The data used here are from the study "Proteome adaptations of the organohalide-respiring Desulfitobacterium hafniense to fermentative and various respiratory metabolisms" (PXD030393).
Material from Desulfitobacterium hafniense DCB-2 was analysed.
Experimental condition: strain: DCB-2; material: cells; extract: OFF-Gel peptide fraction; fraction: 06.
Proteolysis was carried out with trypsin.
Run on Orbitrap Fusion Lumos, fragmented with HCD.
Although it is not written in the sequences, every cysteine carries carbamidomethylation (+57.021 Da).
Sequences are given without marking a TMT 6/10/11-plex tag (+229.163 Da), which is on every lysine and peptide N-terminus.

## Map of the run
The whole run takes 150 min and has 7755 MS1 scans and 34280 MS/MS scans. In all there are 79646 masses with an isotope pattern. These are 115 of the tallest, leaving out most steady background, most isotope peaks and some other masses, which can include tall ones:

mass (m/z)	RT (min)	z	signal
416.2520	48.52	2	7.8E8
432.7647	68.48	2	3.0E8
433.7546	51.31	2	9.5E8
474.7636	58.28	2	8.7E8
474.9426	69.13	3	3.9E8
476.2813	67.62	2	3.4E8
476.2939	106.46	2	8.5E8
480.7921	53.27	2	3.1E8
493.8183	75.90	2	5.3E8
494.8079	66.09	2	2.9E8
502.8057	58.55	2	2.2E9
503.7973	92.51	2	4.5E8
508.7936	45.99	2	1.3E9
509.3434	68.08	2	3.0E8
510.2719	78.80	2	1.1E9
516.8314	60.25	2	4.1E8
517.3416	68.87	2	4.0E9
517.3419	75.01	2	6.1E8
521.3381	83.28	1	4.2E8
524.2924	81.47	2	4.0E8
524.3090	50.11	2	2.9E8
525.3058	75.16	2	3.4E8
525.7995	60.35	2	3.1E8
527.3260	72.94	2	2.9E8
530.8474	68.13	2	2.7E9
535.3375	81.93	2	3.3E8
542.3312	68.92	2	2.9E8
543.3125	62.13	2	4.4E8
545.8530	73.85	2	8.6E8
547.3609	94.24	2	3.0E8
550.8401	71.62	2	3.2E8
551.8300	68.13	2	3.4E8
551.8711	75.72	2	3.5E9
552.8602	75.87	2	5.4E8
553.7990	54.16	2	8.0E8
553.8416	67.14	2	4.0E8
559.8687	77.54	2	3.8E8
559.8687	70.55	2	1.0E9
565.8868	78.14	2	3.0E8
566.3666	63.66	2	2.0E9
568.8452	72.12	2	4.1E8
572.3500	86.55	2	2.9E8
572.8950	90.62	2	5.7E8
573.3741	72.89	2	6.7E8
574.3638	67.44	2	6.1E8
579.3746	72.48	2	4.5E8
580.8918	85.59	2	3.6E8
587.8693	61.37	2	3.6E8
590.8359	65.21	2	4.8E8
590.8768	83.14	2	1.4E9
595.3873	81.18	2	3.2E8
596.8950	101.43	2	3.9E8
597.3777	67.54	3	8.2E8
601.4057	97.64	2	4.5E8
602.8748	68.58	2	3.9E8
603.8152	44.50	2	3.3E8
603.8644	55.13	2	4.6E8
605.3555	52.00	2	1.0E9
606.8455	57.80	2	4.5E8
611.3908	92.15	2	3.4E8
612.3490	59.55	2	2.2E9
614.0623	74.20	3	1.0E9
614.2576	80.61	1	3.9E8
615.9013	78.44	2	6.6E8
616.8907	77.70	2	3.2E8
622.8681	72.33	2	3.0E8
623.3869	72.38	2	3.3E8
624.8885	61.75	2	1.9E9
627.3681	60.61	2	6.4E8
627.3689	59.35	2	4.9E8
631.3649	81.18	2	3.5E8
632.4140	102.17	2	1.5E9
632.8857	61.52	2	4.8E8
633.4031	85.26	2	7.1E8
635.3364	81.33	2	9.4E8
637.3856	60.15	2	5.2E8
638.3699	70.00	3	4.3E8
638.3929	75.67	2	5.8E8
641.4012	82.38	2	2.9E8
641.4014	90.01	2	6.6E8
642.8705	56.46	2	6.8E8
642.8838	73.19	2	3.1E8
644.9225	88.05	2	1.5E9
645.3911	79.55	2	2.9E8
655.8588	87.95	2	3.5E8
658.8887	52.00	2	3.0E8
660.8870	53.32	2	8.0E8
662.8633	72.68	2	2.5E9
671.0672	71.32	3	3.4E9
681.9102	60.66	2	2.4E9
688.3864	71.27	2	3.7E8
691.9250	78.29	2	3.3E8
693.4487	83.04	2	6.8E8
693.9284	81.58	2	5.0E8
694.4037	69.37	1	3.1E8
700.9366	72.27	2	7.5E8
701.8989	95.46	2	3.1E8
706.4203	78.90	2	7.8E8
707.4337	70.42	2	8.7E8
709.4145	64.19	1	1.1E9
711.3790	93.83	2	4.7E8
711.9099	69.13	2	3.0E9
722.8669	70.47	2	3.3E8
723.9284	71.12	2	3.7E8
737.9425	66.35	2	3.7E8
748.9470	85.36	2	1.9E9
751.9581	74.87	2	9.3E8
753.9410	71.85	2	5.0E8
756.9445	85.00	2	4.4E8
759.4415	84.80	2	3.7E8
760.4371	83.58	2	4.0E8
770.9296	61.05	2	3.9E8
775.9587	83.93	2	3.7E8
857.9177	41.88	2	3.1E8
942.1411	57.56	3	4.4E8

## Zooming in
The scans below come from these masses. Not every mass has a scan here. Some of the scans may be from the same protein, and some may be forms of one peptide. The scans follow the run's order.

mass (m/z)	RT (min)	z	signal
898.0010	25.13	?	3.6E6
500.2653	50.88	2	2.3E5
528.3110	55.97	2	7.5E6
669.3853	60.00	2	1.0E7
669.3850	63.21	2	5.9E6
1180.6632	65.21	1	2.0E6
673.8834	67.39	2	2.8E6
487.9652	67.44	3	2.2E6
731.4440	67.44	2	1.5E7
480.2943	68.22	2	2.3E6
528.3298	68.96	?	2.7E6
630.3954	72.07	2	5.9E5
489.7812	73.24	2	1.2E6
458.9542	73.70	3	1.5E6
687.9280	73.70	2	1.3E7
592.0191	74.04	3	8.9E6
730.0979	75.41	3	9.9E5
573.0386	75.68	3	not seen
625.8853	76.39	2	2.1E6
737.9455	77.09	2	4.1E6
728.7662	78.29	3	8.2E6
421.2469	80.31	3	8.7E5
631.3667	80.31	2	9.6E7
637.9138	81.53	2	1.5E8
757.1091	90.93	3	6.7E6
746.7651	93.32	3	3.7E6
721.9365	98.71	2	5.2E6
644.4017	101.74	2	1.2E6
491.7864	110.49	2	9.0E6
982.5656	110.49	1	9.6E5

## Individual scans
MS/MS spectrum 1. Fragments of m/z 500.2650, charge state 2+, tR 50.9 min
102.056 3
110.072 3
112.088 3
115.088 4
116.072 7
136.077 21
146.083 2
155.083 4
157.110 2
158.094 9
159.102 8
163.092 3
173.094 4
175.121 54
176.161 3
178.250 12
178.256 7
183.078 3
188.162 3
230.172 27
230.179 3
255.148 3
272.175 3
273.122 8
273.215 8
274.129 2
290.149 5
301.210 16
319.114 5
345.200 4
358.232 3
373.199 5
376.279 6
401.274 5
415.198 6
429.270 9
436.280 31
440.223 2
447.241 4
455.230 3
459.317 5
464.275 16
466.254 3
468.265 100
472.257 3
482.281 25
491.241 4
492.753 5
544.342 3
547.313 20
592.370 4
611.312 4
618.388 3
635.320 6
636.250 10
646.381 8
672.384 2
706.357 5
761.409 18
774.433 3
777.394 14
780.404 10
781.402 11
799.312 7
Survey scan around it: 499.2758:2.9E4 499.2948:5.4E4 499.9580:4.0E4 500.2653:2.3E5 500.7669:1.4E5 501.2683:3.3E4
Proposed peptide: no reliable match

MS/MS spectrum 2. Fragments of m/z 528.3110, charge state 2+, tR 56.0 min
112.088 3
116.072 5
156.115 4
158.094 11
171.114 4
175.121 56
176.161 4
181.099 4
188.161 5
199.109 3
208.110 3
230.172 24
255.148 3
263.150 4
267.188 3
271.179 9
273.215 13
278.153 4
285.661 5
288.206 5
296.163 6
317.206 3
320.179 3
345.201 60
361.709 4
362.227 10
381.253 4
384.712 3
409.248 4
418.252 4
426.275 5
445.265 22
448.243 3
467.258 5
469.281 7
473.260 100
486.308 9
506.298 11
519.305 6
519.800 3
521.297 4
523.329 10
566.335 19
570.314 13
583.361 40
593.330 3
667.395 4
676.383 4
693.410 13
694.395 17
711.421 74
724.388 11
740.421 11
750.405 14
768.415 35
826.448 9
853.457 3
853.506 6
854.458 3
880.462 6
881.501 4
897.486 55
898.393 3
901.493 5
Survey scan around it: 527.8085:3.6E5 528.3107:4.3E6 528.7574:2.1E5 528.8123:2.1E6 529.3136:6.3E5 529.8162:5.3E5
Proposed peptide: DQPPTIR (0.98)
Protein: 60 kDa chaperonin (Dhaf_0716, B8FVZ4)
Fragment assignments: immonium R-NH3 at 112.088, y1-NH3 at 158.094, internal PT-CO at 171.114, y1 at 175.121, internal PT-H2O at 181.099, internal PT at 199.109, intact tag at 230.172, y2-NH3 at 271.179, internal PPT-H2O at 278.153, y2 at 288.206, internal PPT at 296.163, a1 at 317.206, b1 at 345.201, internal PPTI at 409.248, a2 at 445.265, y4-NH3 at 469.281, b2 at 473.260, y4 at 486.308, p-H2O^2 at 519.305, p-NH3^2 at 519.800, y5-NH3 at 566.335, b3 at 570.314, y5 at 583.361, y6-H2O at 693.410, y6-NH3 at 694.395, y6 at 711.421, a5 at 740.421, b5-H2O at 750.405, b5 at 768.415, a6 at 853.506, b6 at 881.501

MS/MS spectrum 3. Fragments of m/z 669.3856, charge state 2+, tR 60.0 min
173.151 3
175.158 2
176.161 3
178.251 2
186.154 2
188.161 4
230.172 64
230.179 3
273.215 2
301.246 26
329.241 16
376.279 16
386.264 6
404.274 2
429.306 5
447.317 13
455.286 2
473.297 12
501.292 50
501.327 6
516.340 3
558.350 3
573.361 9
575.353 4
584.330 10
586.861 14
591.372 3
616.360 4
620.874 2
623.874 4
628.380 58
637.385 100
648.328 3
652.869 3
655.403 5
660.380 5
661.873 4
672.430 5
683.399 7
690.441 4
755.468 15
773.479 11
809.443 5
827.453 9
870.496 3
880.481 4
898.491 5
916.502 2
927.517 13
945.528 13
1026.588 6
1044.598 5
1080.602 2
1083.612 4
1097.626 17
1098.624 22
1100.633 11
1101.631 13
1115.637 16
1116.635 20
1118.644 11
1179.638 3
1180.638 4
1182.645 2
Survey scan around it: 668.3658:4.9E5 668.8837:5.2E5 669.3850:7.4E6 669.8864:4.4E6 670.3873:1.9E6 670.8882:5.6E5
Proposed peptide: VGDM(diox)VQAK (0.90)
Protein: 4-hydroxy-3-methylbut-2-enyl diphosphate reductase (ispH, B8G2Q3)
Fragment assignments: intact tag at 230.172, a1 at 301.246, b1 at 329.241, y1 at 376.279, b2 at 386.264, y2-H2O at 429.306, y2 at 447.317, a3 at 473.297, b3 at 501.292, y3-NH3 at 558.350, p-H2O^2 at 660.380

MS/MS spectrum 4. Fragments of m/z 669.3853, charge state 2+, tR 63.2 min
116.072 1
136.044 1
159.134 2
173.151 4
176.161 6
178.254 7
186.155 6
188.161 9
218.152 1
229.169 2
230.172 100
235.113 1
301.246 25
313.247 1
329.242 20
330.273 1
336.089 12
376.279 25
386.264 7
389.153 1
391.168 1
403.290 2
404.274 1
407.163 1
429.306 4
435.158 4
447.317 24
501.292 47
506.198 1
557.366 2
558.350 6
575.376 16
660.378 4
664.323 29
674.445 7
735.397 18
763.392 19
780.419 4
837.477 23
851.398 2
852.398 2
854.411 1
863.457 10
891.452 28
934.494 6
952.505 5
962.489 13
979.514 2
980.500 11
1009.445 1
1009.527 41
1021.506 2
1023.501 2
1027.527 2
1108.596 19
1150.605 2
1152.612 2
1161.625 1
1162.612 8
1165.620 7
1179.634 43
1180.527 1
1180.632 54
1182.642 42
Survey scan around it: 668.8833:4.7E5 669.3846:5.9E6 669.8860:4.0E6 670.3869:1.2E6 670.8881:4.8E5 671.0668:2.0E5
Same precursor as scan 3, but 3 min later. The peaks in common include scan 3's b1, b2, b3, y1 and y2.
Proposed peptide: VGDM(diox)VQAK (0.90)
Protein: 4-hydroxy-3-methylbut-2-enyl diphosphate reductase (ispH, B8G2Q3)
Fragment assignments: intact tag at 230.172, a1 at 301.246, b1 at 329.242, internal GDM(diox) at 336.089, y1 at 376.279, b2 at 386.264, internal M(diox)VQ at 391.168, y2-H2O at 429.306, internal GDM(diox)V at 435.158, y2 at 447.317, b3 at 501.292, internal DM(diox)VQ at 506.198, y3-H2O at 557.366, y3-NH3 at 558.350, y3 at 575.376, p-H2O^2 at 660.378, b4 at 664.323, y4 at 674.445, a5 at 735.397, b5 at 763.392, y5 at 837.477, a6 at 863.457, b6 at 891.452, y6-H2O at 934.494, y6 at 952.505, b7 at 962.489, y7 at 1009.527

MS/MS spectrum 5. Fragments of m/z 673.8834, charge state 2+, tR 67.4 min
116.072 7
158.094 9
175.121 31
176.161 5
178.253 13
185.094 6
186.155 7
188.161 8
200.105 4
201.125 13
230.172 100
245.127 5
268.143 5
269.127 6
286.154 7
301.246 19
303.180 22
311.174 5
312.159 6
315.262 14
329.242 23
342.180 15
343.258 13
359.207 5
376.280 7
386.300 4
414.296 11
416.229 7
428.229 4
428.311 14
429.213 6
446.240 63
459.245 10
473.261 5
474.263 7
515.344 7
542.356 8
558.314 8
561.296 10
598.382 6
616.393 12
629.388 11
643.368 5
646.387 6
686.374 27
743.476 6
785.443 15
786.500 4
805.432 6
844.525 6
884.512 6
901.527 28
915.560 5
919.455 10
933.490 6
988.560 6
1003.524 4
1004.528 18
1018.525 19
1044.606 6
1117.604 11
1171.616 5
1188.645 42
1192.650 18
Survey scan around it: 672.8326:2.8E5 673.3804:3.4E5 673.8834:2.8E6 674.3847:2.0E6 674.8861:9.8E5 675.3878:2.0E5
Proposed peptide: VVSTLGDSPSR (0.99)
Protein: Deoxyguanosinetriphosphate triphosphohydrolase (Dhaf_4219, B8FTY4)
Fragment assignments: y1-NH3 at 158.094, y1 at 175.121, intact tag at 230.172, y2-NH3 at 245.127, a1 at 301.246, b1 at 329.242, y3-NH3 at 342.180, y3 at 359.207, y4-H2O at 428.229, b2 at 428.311, y4-NH3 at 429.213, y4 at 446.240, b3 at 515.344, b4-H2O at 598.382, b4 at 616.393, b6 at 786.500, b7 at 901.527, y9 at 919.455, b8 at 988.560, y10 at 1018.525

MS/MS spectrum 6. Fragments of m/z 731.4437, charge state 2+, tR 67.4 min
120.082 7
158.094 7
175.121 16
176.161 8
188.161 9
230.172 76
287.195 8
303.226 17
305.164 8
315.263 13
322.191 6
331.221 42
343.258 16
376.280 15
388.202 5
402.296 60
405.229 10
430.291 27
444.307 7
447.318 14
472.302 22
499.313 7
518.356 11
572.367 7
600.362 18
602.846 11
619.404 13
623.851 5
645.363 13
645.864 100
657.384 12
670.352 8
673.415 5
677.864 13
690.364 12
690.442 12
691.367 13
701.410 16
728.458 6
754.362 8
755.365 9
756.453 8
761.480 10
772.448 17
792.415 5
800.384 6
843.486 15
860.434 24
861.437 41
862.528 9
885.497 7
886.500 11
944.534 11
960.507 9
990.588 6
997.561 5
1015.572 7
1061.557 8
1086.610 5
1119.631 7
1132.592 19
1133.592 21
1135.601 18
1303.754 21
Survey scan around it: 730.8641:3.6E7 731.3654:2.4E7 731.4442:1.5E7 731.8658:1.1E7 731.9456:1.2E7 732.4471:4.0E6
Proposed peptide: LEQTAATAAK (0.99)
Protein: 60 kDa chaperonin (Dhaf_0716, B8FVZ4)
Fragment assignments: intact tag at 230.172, a1 at 315.263, b1 at 343.258, y1 at 376.280, y2-NH3 at 430.291, a2 at 444.307, y2 at 447.318, b2 at 472.302, y3 at 518.356, a3 at 572.367, b3 at 600.362, y4 at 619.404, y5-NH3 at 673.415, y5 at 690.442, b4 at 701.410, y6 at 761.480, b5 at 772.448, b6 at 843.486, y7 at 862.528, b7 at 944.534, y8 at 990.588, b8-H2O at 997.561, b8 at 1015.572, b9 at 1086.610, y9 at 1119.631

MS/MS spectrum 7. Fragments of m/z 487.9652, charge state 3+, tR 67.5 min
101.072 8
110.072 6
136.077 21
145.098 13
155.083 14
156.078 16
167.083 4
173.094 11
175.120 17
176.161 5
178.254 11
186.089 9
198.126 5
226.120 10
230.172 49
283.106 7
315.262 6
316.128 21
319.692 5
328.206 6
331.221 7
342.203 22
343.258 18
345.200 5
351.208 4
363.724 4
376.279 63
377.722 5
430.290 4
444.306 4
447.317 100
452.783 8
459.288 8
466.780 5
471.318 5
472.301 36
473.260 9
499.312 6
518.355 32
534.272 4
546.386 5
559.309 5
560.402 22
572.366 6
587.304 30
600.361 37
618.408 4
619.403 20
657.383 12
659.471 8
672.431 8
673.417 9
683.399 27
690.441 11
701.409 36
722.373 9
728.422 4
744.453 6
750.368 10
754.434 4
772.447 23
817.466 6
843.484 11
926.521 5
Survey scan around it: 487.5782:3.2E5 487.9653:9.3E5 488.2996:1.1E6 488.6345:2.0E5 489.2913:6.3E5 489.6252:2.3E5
The same neutral mass as scan 6, at another charge and at about the same time. Shared peaks include that scan's b4, b5, b6, y1, y2, y3, y4 and y5.
Proposed peptide: LEQTAATAAK (0.99)
Protein: 60 kDa chaperonin (Dhaf_0716, B8FVZ4)
Fragment assignments: immonium Q at 101.072, internal TA-CO at 145.098, internal TA-H2O at 155.083, internal TA at 173.094, intact tag at 230.172, a1 at 315.262, b1 at 343.258, y1 at 376.279, y2-NH3 at 430.290, a2 at 444.306, y2 at 447.317, b2 at 472.301, y3 at 518.355, a3 at 572.366, b3 at 600.361, y4 at 619.403, y5-H2O at 672.431, y5-NH3 at 673.417, b4-H2O at 683.399, y5 at 690.441, b4 at 701.409, y6-NH3 at 744.453, b5-H2O at 754.434, b5 at 772.447, b6 at 843.484, b7-H2O at 926.521

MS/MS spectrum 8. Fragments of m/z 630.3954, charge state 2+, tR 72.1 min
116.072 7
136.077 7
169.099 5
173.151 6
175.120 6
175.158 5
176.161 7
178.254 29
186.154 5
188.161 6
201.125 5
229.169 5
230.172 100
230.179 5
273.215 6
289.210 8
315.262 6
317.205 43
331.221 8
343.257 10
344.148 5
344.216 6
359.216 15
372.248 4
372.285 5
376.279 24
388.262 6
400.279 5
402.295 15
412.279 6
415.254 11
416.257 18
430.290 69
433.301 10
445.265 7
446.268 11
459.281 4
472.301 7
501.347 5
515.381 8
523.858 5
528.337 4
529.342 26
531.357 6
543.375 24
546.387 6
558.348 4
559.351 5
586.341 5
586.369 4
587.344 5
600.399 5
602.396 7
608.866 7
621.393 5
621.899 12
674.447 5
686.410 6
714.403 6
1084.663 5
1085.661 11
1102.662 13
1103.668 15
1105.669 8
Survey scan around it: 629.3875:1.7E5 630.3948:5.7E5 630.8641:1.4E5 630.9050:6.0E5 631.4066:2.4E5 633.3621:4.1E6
Proposed peptide: ELNQLGK (0.90)
Protein: Spo0E like sporulation regulatory protein (Dhaf_3338, B8G2K6)
Fragment assignments: intact tag at 230.172, a1 at 331.221, b1 at 359.216, y1 at 376.279, y2 at 433.301, b2 at 472.301, y3 at 546.387, a3 at 558.348, b3 at 586.341, p-H2O^2 at 621.393, y4 at 674.447, a4 at 686.410, b4 at 714.403

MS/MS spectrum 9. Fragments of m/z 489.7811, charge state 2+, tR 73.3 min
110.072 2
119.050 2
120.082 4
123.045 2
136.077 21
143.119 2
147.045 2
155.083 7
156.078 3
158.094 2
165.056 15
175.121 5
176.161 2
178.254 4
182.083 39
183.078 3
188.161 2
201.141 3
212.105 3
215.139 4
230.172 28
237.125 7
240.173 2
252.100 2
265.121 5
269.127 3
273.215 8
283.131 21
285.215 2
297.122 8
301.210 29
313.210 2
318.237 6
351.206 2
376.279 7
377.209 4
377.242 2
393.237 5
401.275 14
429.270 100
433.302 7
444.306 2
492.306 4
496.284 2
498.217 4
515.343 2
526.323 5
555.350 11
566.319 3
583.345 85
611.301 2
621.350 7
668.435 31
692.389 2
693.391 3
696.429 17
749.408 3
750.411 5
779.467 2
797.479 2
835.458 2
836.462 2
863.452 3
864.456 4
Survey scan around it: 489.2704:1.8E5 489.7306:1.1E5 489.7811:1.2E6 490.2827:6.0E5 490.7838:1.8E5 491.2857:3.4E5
Proposed peptide: AQPGITY (0.99)
Protein: 60 kDa chaperonin (Dhaf_0716, B8FVZ4)
Fragment assignments: immonium Y at 136.077, internal PG at 155.083, y1 at 182.083, internal IT at 215.139, intact tag at 230.172, y2-H2O at 265.121, a1 at 273.215, y2 at 283.131, b1 at 301.210, a2 at 401.275, b2 at 429.270, b3 at 526.323, a4 at 555.350, b4-NH3 at 566.319, b4 at 583.345, a5 at 668.435, b5 at 696.429, b6-H2O at 779.467, b6 at 797.479

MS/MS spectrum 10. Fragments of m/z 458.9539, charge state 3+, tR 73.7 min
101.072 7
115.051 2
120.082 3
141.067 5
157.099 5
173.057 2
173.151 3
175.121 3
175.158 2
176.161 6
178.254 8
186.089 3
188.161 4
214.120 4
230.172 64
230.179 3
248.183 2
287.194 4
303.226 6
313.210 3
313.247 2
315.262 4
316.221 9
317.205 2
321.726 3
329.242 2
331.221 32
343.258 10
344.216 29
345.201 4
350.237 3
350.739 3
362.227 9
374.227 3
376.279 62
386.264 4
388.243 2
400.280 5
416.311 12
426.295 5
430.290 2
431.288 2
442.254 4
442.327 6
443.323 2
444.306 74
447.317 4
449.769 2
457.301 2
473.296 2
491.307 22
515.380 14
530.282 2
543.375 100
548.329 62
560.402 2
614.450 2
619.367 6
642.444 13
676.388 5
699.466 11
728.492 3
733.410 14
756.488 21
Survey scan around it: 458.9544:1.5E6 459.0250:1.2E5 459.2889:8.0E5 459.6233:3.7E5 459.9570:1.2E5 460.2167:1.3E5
Proposed peptide: TLVVGGAGDK (0.99)
Protein: 60 kDa chaperonin (Dhaf_0716, B8FVZ4)
Fragment assignments: internal GG at 115.051, internal VG at 157.099, internal GD at 173.057, internal GGA at 186.089, internal VGG at 214.120, intact tag at 230.172, a1 at 303.226, b1 at 331.221, y1 at 376.279, a2 at 416.311, b2-H2O at 426.295, b2 at 444.306, y2-H2O at 473.296, y2 at 491.307, a3 at 515.380, b3 at 543.375, y3 at 548.329, a4 at 614.450, y4 at 619.367, b4 at 642.444, y5 at 676.388, b5 at 699.466, a6 at 728.492, y6 at 733.410, b6 at 756.488

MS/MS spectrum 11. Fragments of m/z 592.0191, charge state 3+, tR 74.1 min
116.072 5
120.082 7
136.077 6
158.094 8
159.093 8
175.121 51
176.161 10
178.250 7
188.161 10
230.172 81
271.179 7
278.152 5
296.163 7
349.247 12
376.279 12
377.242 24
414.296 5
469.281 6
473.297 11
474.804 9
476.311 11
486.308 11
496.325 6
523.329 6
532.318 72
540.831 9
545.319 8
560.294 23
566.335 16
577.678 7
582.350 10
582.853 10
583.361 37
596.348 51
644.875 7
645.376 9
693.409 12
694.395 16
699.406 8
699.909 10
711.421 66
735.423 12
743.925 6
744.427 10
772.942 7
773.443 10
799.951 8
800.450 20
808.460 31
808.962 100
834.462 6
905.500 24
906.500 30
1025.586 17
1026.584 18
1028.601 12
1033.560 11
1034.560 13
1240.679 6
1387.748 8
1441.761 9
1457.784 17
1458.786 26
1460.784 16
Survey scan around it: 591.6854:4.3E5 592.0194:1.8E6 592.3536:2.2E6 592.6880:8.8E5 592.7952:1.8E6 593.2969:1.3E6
Against scan 2, this peptide measures about 718.43 Da heavier. Shared peaks include that scan's y1, y4, y5 and y6.
Proposed peptide: FVDKDQPPTIR (0.99)
Protein: 60 kDa chaperonin (Dhaf_0716, B8FVZ4)
Fragment assignments: immonium F at 120.082, y1-NH3 at 158.094, y1 at 175.121, intact tag at 230.172, y2-NH3 at 271.179, internal PPT-H2O at 278.152, internal PPT at 296.163, a1 at 349.247, b1 at 377.242, y4-NH3 at 469.281, internal DK at 473.297, b4^2 at 474.804, b2 at 476.311, y4 at 486.308, b5^2 at 532.318, y5-NH3 at 566.335, y5 at 583.361, b6^2 at 596.348, b7^2 at 644.875, b7^2 13C at 645.376, y6-H2O at 693.409, y6-NH3 at 694.395, y10^2 at 699.406, y10^2 13C at 699.909, y6 at 711.421, b9^2 at 743.925, b9^2 13C at 744.427

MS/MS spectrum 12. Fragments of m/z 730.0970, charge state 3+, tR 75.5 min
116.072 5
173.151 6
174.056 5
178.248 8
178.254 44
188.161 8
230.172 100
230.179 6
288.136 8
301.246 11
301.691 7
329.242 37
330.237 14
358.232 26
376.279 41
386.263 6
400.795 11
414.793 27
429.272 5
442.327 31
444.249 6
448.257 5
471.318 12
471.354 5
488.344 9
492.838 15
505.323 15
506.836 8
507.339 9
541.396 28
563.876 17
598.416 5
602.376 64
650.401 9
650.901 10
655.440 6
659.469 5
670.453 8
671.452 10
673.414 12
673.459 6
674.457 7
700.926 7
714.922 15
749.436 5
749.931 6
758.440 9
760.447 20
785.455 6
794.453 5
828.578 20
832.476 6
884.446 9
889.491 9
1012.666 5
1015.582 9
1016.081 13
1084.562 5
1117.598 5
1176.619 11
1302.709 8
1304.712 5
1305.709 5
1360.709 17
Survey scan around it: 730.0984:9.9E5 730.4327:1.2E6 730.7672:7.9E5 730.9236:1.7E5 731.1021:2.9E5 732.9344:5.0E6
Proposed peptide: QLKPSPW(kyn)ESAPEK (0.90)
Protein: 4-hydroxy-3-methylbut-2-enyl diphosphate reductase (ispH, B8G2Q3)
Fragment assignments: intact tag at 230.172, internal PW(kyn) at 288.136, y3^2 at 301.691, a1 at 330.237, b1 at 358.232, y1 at 376.279, b3^2 at 414.793, b2 at 471.318, internal LK at 471.354, y2 at 505.323, b5^2 at 506.836, b5^2 13C at 507.339, y3 at 602.376, b7^2 at 650.401, b7^2 13C at 650.901, internal LKPS at 655.440, y4 at 673.414, b8^2 at 714.922, b9-H2O^2 at 749.436, b9-NH3^2 at 749.931, b9^2 at 758.440, y5 at 760.447, b3 at 828.578, y6 at 889.491, b5 at 1012.666, y8 at 1176.619, y10 at 1360.709

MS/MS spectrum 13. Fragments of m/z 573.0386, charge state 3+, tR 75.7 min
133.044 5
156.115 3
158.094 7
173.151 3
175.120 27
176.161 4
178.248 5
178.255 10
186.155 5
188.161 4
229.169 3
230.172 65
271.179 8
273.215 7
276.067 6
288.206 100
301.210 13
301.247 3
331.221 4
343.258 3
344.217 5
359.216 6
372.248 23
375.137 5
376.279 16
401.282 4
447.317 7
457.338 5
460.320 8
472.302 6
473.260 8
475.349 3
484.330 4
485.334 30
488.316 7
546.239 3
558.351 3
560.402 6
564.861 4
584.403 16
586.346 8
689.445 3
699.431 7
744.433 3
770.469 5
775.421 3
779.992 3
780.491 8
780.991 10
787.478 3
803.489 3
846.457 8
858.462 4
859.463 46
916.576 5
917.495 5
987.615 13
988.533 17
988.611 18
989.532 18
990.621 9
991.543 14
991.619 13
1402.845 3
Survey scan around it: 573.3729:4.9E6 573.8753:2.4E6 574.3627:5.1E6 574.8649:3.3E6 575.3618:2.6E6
Proposed peptide: VNKVEDVVK (0.60)
Protein: 4-hydroxy-3-methylbut-2-enyl diphosphate reductase (ispH, B8G2Q3), if the peptide is right
Fragment assignments: intact tag at 230.172, a1 at 301.247, y1 at 376.279, y2 at 475.349, y4 at 689.445

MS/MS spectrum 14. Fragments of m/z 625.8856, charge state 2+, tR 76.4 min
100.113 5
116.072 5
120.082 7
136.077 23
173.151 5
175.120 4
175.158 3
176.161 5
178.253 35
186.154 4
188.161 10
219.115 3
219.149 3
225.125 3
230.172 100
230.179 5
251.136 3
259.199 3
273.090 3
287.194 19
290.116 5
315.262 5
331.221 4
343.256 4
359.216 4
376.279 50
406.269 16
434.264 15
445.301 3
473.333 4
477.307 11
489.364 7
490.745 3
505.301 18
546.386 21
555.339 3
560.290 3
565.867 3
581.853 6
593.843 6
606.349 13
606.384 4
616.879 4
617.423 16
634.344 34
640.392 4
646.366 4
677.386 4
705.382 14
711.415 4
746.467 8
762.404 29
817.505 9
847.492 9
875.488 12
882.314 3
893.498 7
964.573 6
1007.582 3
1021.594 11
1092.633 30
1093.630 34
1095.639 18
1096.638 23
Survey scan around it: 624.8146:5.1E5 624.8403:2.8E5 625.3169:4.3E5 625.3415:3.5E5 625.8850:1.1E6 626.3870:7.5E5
Proposed peptide: GFAEAGIK (0.99)
Protein: 7-cyano-7-deazaguanine synthase (queC, B8G1I4) (or a close relative)
Fragment assignments: immonium F at 120.082, internal FA at 219.115, intact tag at 230.172, a1 at 259.199, b1 at 287.194, y1 at 376.279, a2 at 406.269, b2 at 434.264, a3 at 477.307, y2 at 489.364, b3 at 505.301, y3 at 546.386, a4 at 606.349, p-H2O^2 at 616.879, y4 at 617.423, b4 at 634.344, a5 at 677.386, b5 at 705.382, y5 at 746.467, b6 at 762.404, y6 at 817.505, a7 at 847.492, b7 at 875.488, y7 at 964.573

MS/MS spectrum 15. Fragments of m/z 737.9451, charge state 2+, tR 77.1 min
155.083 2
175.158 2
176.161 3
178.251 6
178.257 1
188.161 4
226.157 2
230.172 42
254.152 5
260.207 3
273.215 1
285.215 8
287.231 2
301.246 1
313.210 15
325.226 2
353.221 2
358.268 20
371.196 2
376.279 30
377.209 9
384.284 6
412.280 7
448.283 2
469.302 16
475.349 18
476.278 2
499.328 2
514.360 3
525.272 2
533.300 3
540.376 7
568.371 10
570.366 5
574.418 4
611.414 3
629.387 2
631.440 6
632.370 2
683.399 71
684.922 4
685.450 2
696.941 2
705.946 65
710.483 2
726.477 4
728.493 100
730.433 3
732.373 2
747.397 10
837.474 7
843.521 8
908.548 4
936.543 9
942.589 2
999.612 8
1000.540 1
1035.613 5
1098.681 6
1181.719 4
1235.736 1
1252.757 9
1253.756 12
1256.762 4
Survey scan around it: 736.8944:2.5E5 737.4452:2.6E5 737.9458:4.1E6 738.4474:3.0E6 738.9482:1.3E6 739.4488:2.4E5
Proposed peptide: M(ox)VGVDPGVVK (0.99)
Protein: Asp/Glu/hydantoin racemase (Dhaf_0302, B8G0V0)
Fragment assignments: intact tag at 230.172, internal PGV at 254.152, internal PGVV at 353.221, y1-H2O at 358.268, internal VGVD at 371.196, y1 at 376.279, b1 at 377.209, b2-CH4SO at 412.280, a2 at 448.283, b3-CH4SO at 469.302, y2 at 475.349, b2 at 476.278, b3 at 533.300, b4-CH4SO at 568.371, y3 at 574.418, y4 at 631.440, b4 at 632.370, b5-CH4SO at 683.399, p-CH4SO^2 at 705.946, y5 at 728.493, b5 at 747.397, b7-CH4SO at 837.474, y6 at 843.521, b8-CH4SO at 936.543, y7 at 942.589, y8 at 999.612, b8 at 1000.540, b9-CH4SO at 1035.613, y9 at 1098.681

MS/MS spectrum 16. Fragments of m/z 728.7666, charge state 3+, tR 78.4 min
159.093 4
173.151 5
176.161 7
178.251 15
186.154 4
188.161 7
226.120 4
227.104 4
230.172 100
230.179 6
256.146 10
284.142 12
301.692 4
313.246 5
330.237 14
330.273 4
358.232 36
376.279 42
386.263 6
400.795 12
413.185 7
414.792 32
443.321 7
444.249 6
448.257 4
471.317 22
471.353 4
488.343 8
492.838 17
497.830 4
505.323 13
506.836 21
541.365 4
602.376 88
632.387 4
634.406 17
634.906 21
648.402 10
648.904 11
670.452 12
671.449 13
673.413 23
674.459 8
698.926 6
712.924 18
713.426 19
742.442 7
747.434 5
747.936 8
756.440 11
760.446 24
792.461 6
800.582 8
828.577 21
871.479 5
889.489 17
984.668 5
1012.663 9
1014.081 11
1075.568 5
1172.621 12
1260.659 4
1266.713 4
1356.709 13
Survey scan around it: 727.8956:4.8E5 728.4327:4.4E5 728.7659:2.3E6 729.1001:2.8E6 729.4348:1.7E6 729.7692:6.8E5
Relative to scan 12, the neutral mass is about 3.99 Da lighter. Recurring here: that scan's b5^2, y1, y2, y3, y3^2, y4, y5 and y6. Moved by the same mass, divided by the ion's charge: scan 12's b7^2 to 648.402, b8^2 to 712.924, b9^2 to 756.440, y8 to 1172.621, y10 to 1356.709.
Proposed peptide: QLKPSPWESAPEK (0.99)
Protein: 4-hydroxy-3-methylbut-2-enyl diphosphate reductase (ispH, B8G2Q3)
Fragment assignments: immonium W at 159.093, internal PE at 227.104, intact tag at 230.172, internal PW-CO at 256.146, internal PW at 284.142, y3^2 at 301.692, a1 at 330.237, b1 at 358.232, y1 at 376.279, internal PWE at 413.185, b3^2 at 414.792, a2 at 443.321, b2 at 471.317, internal LK at 471.353, b5-H2O^2 at 497.830, y2 at 505.323, b5^2 at 506.836, y3 at 602.376, b7^2 at 648.402, b7^2 13C at 648.904, y4 at 673.413, b8^2 at 712.924, b8^2 13C at 713.426, y5-H2O at 742.442, b9-H2O^2 at 747.434, b9-H2O^2 13C at 747.936, b9^2 at 756.440, y5 at 760.446, a3 at 800.582, b3 at 828.577, y6-H2O at 871.479, y6 at 889.489, a5 at 984.668, b5 at 1012.663, y7 at 1075.568, y8 at 1172.621, y10 at 1356.709

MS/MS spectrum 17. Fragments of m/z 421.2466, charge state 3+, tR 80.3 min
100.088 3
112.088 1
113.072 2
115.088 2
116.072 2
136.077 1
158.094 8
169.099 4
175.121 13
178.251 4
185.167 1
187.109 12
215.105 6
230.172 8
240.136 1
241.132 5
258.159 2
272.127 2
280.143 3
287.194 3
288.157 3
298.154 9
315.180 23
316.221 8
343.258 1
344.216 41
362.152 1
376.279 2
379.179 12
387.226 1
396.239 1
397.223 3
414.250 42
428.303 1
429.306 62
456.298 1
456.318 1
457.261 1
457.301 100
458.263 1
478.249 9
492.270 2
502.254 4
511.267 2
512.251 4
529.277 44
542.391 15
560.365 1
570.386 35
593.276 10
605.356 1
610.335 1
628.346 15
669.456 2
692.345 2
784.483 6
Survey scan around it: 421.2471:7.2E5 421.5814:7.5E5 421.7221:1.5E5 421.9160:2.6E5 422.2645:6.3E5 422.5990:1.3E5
Proposed peptide: GGLIVDVGM(ox)R (0.99)
Protein: 4-hydroxy-3-methylbut-2-enyl diphosphate reductase (ispH, B8G2Q3)
Fragment assignments: immonium R-NH3 at 112.088, y1-NH3 at 158.094, y1 at 175.121, internal VD-CO at 187.109, internal VD at 215.105, intact tag at 230.172, y2-CH4SO at 258.159, internal DVG at 272.127, b1 at 287.194, y3-CH4SO at 315.180, a2 at 316.221, b2 at 344.216, y3-NH3 at 362.152, y3 at 379.179, y4-CH4SO at 414.250, a3 at 429.306, b3 at 457.301, y4 at 478.249, y5-CH4SO at 529.277, a4 at 542.391, b4 at 570.386, y5 at 593.276, y6-CH4SO at 628.346, b5 at 669.456, y6 at 692.345, b6 at 784.483

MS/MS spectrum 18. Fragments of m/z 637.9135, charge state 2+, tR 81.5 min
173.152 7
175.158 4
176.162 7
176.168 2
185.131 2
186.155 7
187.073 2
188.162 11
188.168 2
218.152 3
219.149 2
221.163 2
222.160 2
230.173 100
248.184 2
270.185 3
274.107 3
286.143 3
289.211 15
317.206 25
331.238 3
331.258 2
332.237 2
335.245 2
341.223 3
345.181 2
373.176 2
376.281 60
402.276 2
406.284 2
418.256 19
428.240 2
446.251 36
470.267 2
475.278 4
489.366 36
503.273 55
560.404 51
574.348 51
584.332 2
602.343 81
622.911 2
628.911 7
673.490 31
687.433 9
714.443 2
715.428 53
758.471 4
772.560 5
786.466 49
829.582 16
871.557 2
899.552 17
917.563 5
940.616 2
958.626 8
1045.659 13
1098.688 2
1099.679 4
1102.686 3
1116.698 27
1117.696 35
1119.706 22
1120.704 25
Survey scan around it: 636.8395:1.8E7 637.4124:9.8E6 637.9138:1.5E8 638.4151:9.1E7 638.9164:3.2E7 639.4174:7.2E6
Proposed peptide: SEGVIALK (0.99)
Protein: 4-hydroxy-3-methylbut-2-enyl diphosphate reductase (ispH, B8G2Q3)
Fragment assignments: internal IA at 185.131, internal EG at 187.073, intact tag at 230.173, internal GVI at 270.185, internal EGV at 286.143, a1 at 289.211, b1 at 317.206, internal GVIA at 341.223, y1 at 376.281, a2 at 418.256, b2-H2O at 428.240, b2 at 446.251, a3 at 475.278, y2 at 489.366, b3 at 503.273, y3 at 560.404, a4 at 574.348, b4-H2O at 584.332, b4 at 602.343, p-H2O^2 at 628.911, y4 at 673.490, a5 at 687.433, b5 at 715.428, a6 at 758.471, y5 at 772.560, b6 at 786.466, y6 at 829.582, a7 at 871.557, b7 at 899.552, y7-H2O at 940.616, y7 at 958.626

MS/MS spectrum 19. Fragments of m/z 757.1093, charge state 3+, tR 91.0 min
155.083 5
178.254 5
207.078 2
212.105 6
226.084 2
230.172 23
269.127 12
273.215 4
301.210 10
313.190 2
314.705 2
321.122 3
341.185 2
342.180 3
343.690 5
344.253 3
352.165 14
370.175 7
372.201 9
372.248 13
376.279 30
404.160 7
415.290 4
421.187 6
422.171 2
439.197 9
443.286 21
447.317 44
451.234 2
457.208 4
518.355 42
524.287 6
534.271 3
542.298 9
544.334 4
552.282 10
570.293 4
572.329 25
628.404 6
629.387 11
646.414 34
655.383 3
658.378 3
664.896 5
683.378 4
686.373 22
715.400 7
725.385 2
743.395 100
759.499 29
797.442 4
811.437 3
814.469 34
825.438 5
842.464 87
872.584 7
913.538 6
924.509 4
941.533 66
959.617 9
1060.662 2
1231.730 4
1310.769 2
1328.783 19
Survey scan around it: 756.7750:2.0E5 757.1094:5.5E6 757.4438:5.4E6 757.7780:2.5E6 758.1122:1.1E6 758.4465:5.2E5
Proposed peptide: AAAENGVVPGGGTSLLQAAK (0.99)
Protein: 60 kDa chaperonin (Dhaf_0716, B8FVZ4)
Fragment assignments: internal PG at 155.083, internal PGG at 212.105, intact tag at 230.172, internal PGGG at 269.127, a1 at 273.215, b1 at 301.210, internal LQA at 313.190, a2 at 344.253, internal PGGGT at 370.175, b2 at 372.248, y1 at 376.279, a3 at 415.290, b3 at 443.286, y2 at 447.317, internal PGGGTS at 457.208, y3 at 518.355, a4 at 544.334, b4 at 572.329, y4-H2O at 628.404, y4-NH3 at 629.387, y4 at 646.414, a5 at 658.378, y12^2 at 664.896, b5 at 686.373, a6 at 715.400, b6-H2O at 725.385, b6 at 743.395, y5 at 759.499, a7 at 814.469, b7-NH3 at 825.438, b7 at 842.464, y6 at 872.584, a8 at 913.538, b8-NH3 at 924.509, b8 at 941.533, y7 at 959.617, y8 at 1060.662, y11 at 1231.730, y12-H2O at 1310.769, y12 at 1328.783

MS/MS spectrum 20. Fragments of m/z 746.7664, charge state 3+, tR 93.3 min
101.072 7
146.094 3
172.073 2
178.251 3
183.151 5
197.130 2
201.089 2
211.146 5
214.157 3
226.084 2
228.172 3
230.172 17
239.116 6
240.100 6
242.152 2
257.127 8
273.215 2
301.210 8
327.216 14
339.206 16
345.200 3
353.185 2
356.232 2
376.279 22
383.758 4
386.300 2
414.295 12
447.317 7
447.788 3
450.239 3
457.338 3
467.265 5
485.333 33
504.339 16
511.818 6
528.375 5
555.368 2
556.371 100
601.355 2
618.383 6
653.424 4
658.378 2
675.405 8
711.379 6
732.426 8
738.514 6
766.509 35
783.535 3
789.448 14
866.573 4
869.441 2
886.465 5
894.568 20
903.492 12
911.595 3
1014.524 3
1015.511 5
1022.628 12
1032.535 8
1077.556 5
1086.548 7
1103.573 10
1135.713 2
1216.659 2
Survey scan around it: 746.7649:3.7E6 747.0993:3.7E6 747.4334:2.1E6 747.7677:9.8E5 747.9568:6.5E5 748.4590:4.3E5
Proposed peptide: ALAAPLQQIAENGGGNGAK (0.99)
Protein: 60 kDa chaperonin (Dhaf_0716, B8FVZ4)
Fragment assignments: immonium Q at 101.072, internal NG at 172.073, internal PL-CO at 183.151, internal AE at 201.089, internal PL at 211.146, internal LQ-CO at 214.157, intact tag at 230.172, internal LQ at 242.152, internal QQ at 257.127, a1 at 273.215, b1 at 301.210, internal PLQ at 339.206, y1 at 376.279, a2 at 386.300, b2 at 414.295, y2 at 447.317, a3 at 457.338, internal PLQQ at 467.265, b3 at 485.333, y3 at 504.339, a4 at 528.375, b4 at 556.371, y4-NH3 at 601.355, y4 at 618.383, b5 at 653.424, y5-NH3 at 658.378, y5 at 675.405, y6 at 732.426, a6 at 738.514, b6 at 766.509, y7 at 789.448, a7 at 866.573, y8-NH3 at 886.465, b7 at 894.568, y8 at 903.492, y9-H2O at 1014.524, y9-NH3 at 1015.511, b8 at 1022.628, y9 at 1032.535, y10-NH3 at 1086.548, y10 at 1103.573, b9 at 1135.713, y11 at 1216.659

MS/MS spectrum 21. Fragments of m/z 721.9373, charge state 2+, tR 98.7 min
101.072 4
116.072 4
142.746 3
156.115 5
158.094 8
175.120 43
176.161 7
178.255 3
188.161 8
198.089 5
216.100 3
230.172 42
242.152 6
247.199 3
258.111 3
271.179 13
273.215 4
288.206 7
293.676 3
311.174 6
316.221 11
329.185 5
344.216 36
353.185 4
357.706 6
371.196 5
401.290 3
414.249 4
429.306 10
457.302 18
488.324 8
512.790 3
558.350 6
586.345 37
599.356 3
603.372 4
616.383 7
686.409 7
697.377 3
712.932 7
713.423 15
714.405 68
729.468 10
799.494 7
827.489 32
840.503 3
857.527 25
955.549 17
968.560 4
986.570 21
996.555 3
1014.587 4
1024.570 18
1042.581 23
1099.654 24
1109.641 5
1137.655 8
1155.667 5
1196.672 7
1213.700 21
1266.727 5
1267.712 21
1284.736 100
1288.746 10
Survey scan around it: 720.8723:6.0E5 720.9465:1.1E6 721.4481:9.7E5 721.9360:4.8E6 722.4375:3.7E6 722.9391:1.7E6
Proposed peptide: NLEQIQSILR (0.99)
Protein: 60 kDa chaperonin (Dhaf_0716, B8FVZ4)
Fragment assignments: immonium Q at 101.072, y1-NH3 at 158.094, y1 at 175.120, internal QS-H2O at 198.089, internal QS at 216.100, intact tag at 230.172, internal QI at 242.152, internal EQ at 258.111, y2-NH3 at 271.179, y2 at 288.206, internal IQS-H2O at 311.174, a1 at 316.221, internal IQS at 329.185, b1 at 344.216, internal LEQ-H2O at 353.185, internal LEQ at 371.196, y3 at 401.290, a2 at 429.306, b2 at 457.302, y4 at 488.324, a3 at 558.350, b3 at 586.345, y5-NH3 at 599.356, y5 at 616.383, a4 at 686.409, b4-NH3 at 697.377, p-H2O^2 at 712.932, p-NH3^2 at 713.423, b4 at 714.405, y6 at 729.468, a5 at 799.494, b5 at 827.489, y7-NH3 at 840.503, y7 at 857.527, b6 at 955.549, y8-H2O at 968.560, y8 at 986.570, a7 at 1014.587, b7-H2O at 1024.570, b7 at 1042.581, y9 at 1099.654, b8-H2O at 1137.655, b8 at 1155.667

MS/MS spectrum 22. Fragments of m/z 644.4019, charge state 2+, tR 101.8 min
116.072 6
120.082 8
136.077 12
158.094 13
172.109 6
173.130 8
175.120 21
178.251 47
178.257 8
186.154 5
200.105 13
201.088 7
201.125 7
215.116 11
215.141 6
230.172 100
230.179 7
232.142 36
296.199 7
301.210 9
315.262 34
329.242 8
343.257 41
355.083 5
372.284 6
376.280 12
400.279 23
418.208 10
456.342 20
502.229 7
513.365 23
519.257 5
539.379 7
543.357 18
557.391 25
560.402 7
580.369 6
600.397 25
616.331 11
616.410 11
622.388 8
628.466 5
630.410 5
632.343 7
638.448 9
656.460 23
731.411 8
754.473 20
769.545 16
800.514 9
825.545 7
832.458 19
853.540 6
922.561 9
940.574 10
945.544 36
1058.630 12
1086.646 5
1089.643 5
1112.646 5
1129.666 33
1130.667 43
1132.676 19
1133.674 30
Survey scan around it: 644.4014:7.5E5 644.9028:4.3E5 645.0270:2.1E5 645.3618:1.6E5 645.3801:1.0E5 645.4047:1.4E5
Proposed peptide: ILTVLTGEGR (0.99)
Protein: Deoxyguanosinetriphosphate triphosphohydrolase (Dhaf_4219, B8FTY4)
Fragment assignments: y1-NH3 at 158.094, y1 at 175.120, y2-NH3 at 215.116, intact tag at 230.172, y2 at 232.142, a1 at 315.262, b1 at 343.257, y4 at 418.208, b2 at 456.342, y5-NH3 at 502.229, y5 at 519.257, b3-H2O at 539.379, b3 at 557.391, a4 at 628.466, y6 at 632.343, b4-H2O at 638.448, b4 at 656.460, y7 at 731.411, b5 at 769.545, y8 at 832.458, y9 at 945.544

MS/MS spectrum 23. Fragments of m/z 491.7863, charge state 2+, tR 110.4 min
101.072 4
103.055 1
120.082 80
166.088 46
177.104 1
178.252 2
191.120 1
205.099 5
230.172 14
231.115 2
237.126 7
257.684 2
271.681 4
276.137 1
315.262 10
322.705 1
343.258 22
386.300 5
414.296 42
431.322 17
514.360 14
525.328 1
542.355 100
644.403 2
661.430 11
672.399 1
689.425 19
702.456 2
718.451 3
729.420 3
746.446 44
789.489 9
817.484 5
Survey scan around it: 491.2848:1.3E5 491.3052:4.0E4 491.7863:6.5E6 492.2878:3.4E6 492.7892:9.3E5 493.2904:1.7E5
Proposed peptide: LAQFGAF (0.99)
Protein: 4-hydroxy-3-methylbut-2-enyl diphosphate reductase (ispH, B8G2Q3)
Fragment assignments: immonium Q at 101.072, immonium F at 120.082, y1 at 166.088, internal FG-CO at 177.104, internal FG at 205.099, intact tag at 230.172, y2 at 237.126, y3-H2O at 276.137, a1 at 315.262, b1 at 343.258, a2 at 386.300, b2 at 414.296, a3 at 514.360, b3-NH3 at 525.328, b3 at 542.355, a4 at 661.430, b4-NH3 at 672.399, b4 at 689.425, a5 at 718.451, b5-NH3 at 729.420, b5 at 746.446, a6 at 789.489, b6 at 817.484

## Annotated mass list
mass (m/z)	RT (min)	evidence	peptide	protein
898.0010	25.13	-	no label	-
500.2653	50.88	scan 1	no label	-
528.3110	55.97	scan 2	DQPPTIR	60 kDa chaperonin (B8FVZ4)
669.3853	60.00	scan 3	VGDM(diox)VQAK	ispH
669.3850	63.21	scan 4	VGDM(diox)VQAK	ispH
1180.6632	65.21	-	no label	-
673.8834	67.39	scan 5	VVSTLGDSPSR	Deoxyguanosinetriphosphate triphosphohydrolase (B8FTY4)
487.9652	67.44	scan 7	LEQTAATAAK	60 kDa chaperonin (B8FVZ4)
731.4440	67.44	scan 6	LEQTAATAAK	60 kDa chaperonin (B8FVZ4)
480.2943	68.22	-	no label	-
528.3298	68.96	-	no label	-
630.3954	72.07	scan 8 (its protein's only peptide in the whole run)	ELNQLGK	Spo0E like sporulation regulatory protein (B8G2K6) (rests on one peptide)
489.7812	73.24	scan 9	AQPGITY	60 kDa chaperonin (B8FVZ4)
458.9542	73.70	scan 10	TLVVGGAGDK	60 kDa chaperonin (B8FVZ4)
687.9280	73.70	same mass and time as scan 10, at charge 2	TLVVGGAGDK	60 kDa chaperonin (B8FVZ4)
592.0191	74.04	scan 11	FVDKDQPPTIR	60 kDa chaperonin (B8FVZ4)
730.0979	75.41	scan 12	QLKPSPW(kyn)ESAPEK	ispH
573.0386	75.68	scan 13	VNKVEDVVK (uncertain)	ispH, if the peptide is right
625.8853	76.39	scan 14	GFAEAGIK	queC (or a close relative)
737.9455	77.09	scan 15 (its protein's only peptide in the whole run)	M(ox)VGVDPGVVK	Asp/Glu/hydantoin racemase (B8G0V0) (rests on one peptide)
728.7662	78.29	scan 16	QLKPSPWESAPEK	ispH
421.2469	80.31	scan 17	GGLIVDVGM(ox)R	ispH
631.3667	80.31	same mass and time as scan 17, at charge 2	GGLIVDVGM(ox)R	ispH
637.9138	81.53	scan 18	SEGVIALK	ispH
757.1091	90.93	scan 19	AAAENGVVPGGGTSLLQAAK	60 kDa chaperonin (B8FVZ4)
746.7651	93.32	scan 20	ALAAPLQQIAENGGGNGAK	60 kDa chaperonin (B8FVZ4)
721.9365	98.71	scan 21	NLEQIQSILR	60 kDa chaperonin (B8FVZ4)
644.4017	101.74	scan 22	ILTVLTGEGR	Deoxyguanosinetriphosphate triphosphohydrolase (B8FTY4)
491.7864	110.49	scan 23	LAQFGAF	ispH
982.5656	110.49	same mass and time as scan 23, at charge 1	LAQFGAF	ispH

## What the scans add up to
- Scans 2, 6, 7, 9, 10, 11, 19, 20 and 21: 8 peptides of 60 kDa chaperonin (Dhaf_0716, B8FVZ4). These scans cover residues 6-12, 147-156, 206-216, 231-240, 332-341, 407-426 and 448-466 of its 541 residues.
- Scans 3, 4, 12, 16, 17, 18 and 23: 5 peptides of 4-hydroxy-3-methylbut-2-enyl diphosphate reductase (ispH, B8G2Q3). These scans cover residues 321-328, 398-407, 481-487, 540-552 and 602-609 of its 661 residues. Scan 13 may belong here too.
- Scans 5 and 22: 2 peptides of Deoxyguanosinetriphosphate triphosphohydrolase (Dhaf_4219, B8FTY4). These scans cover residues 139-148 and 208-218 of its 329 residues.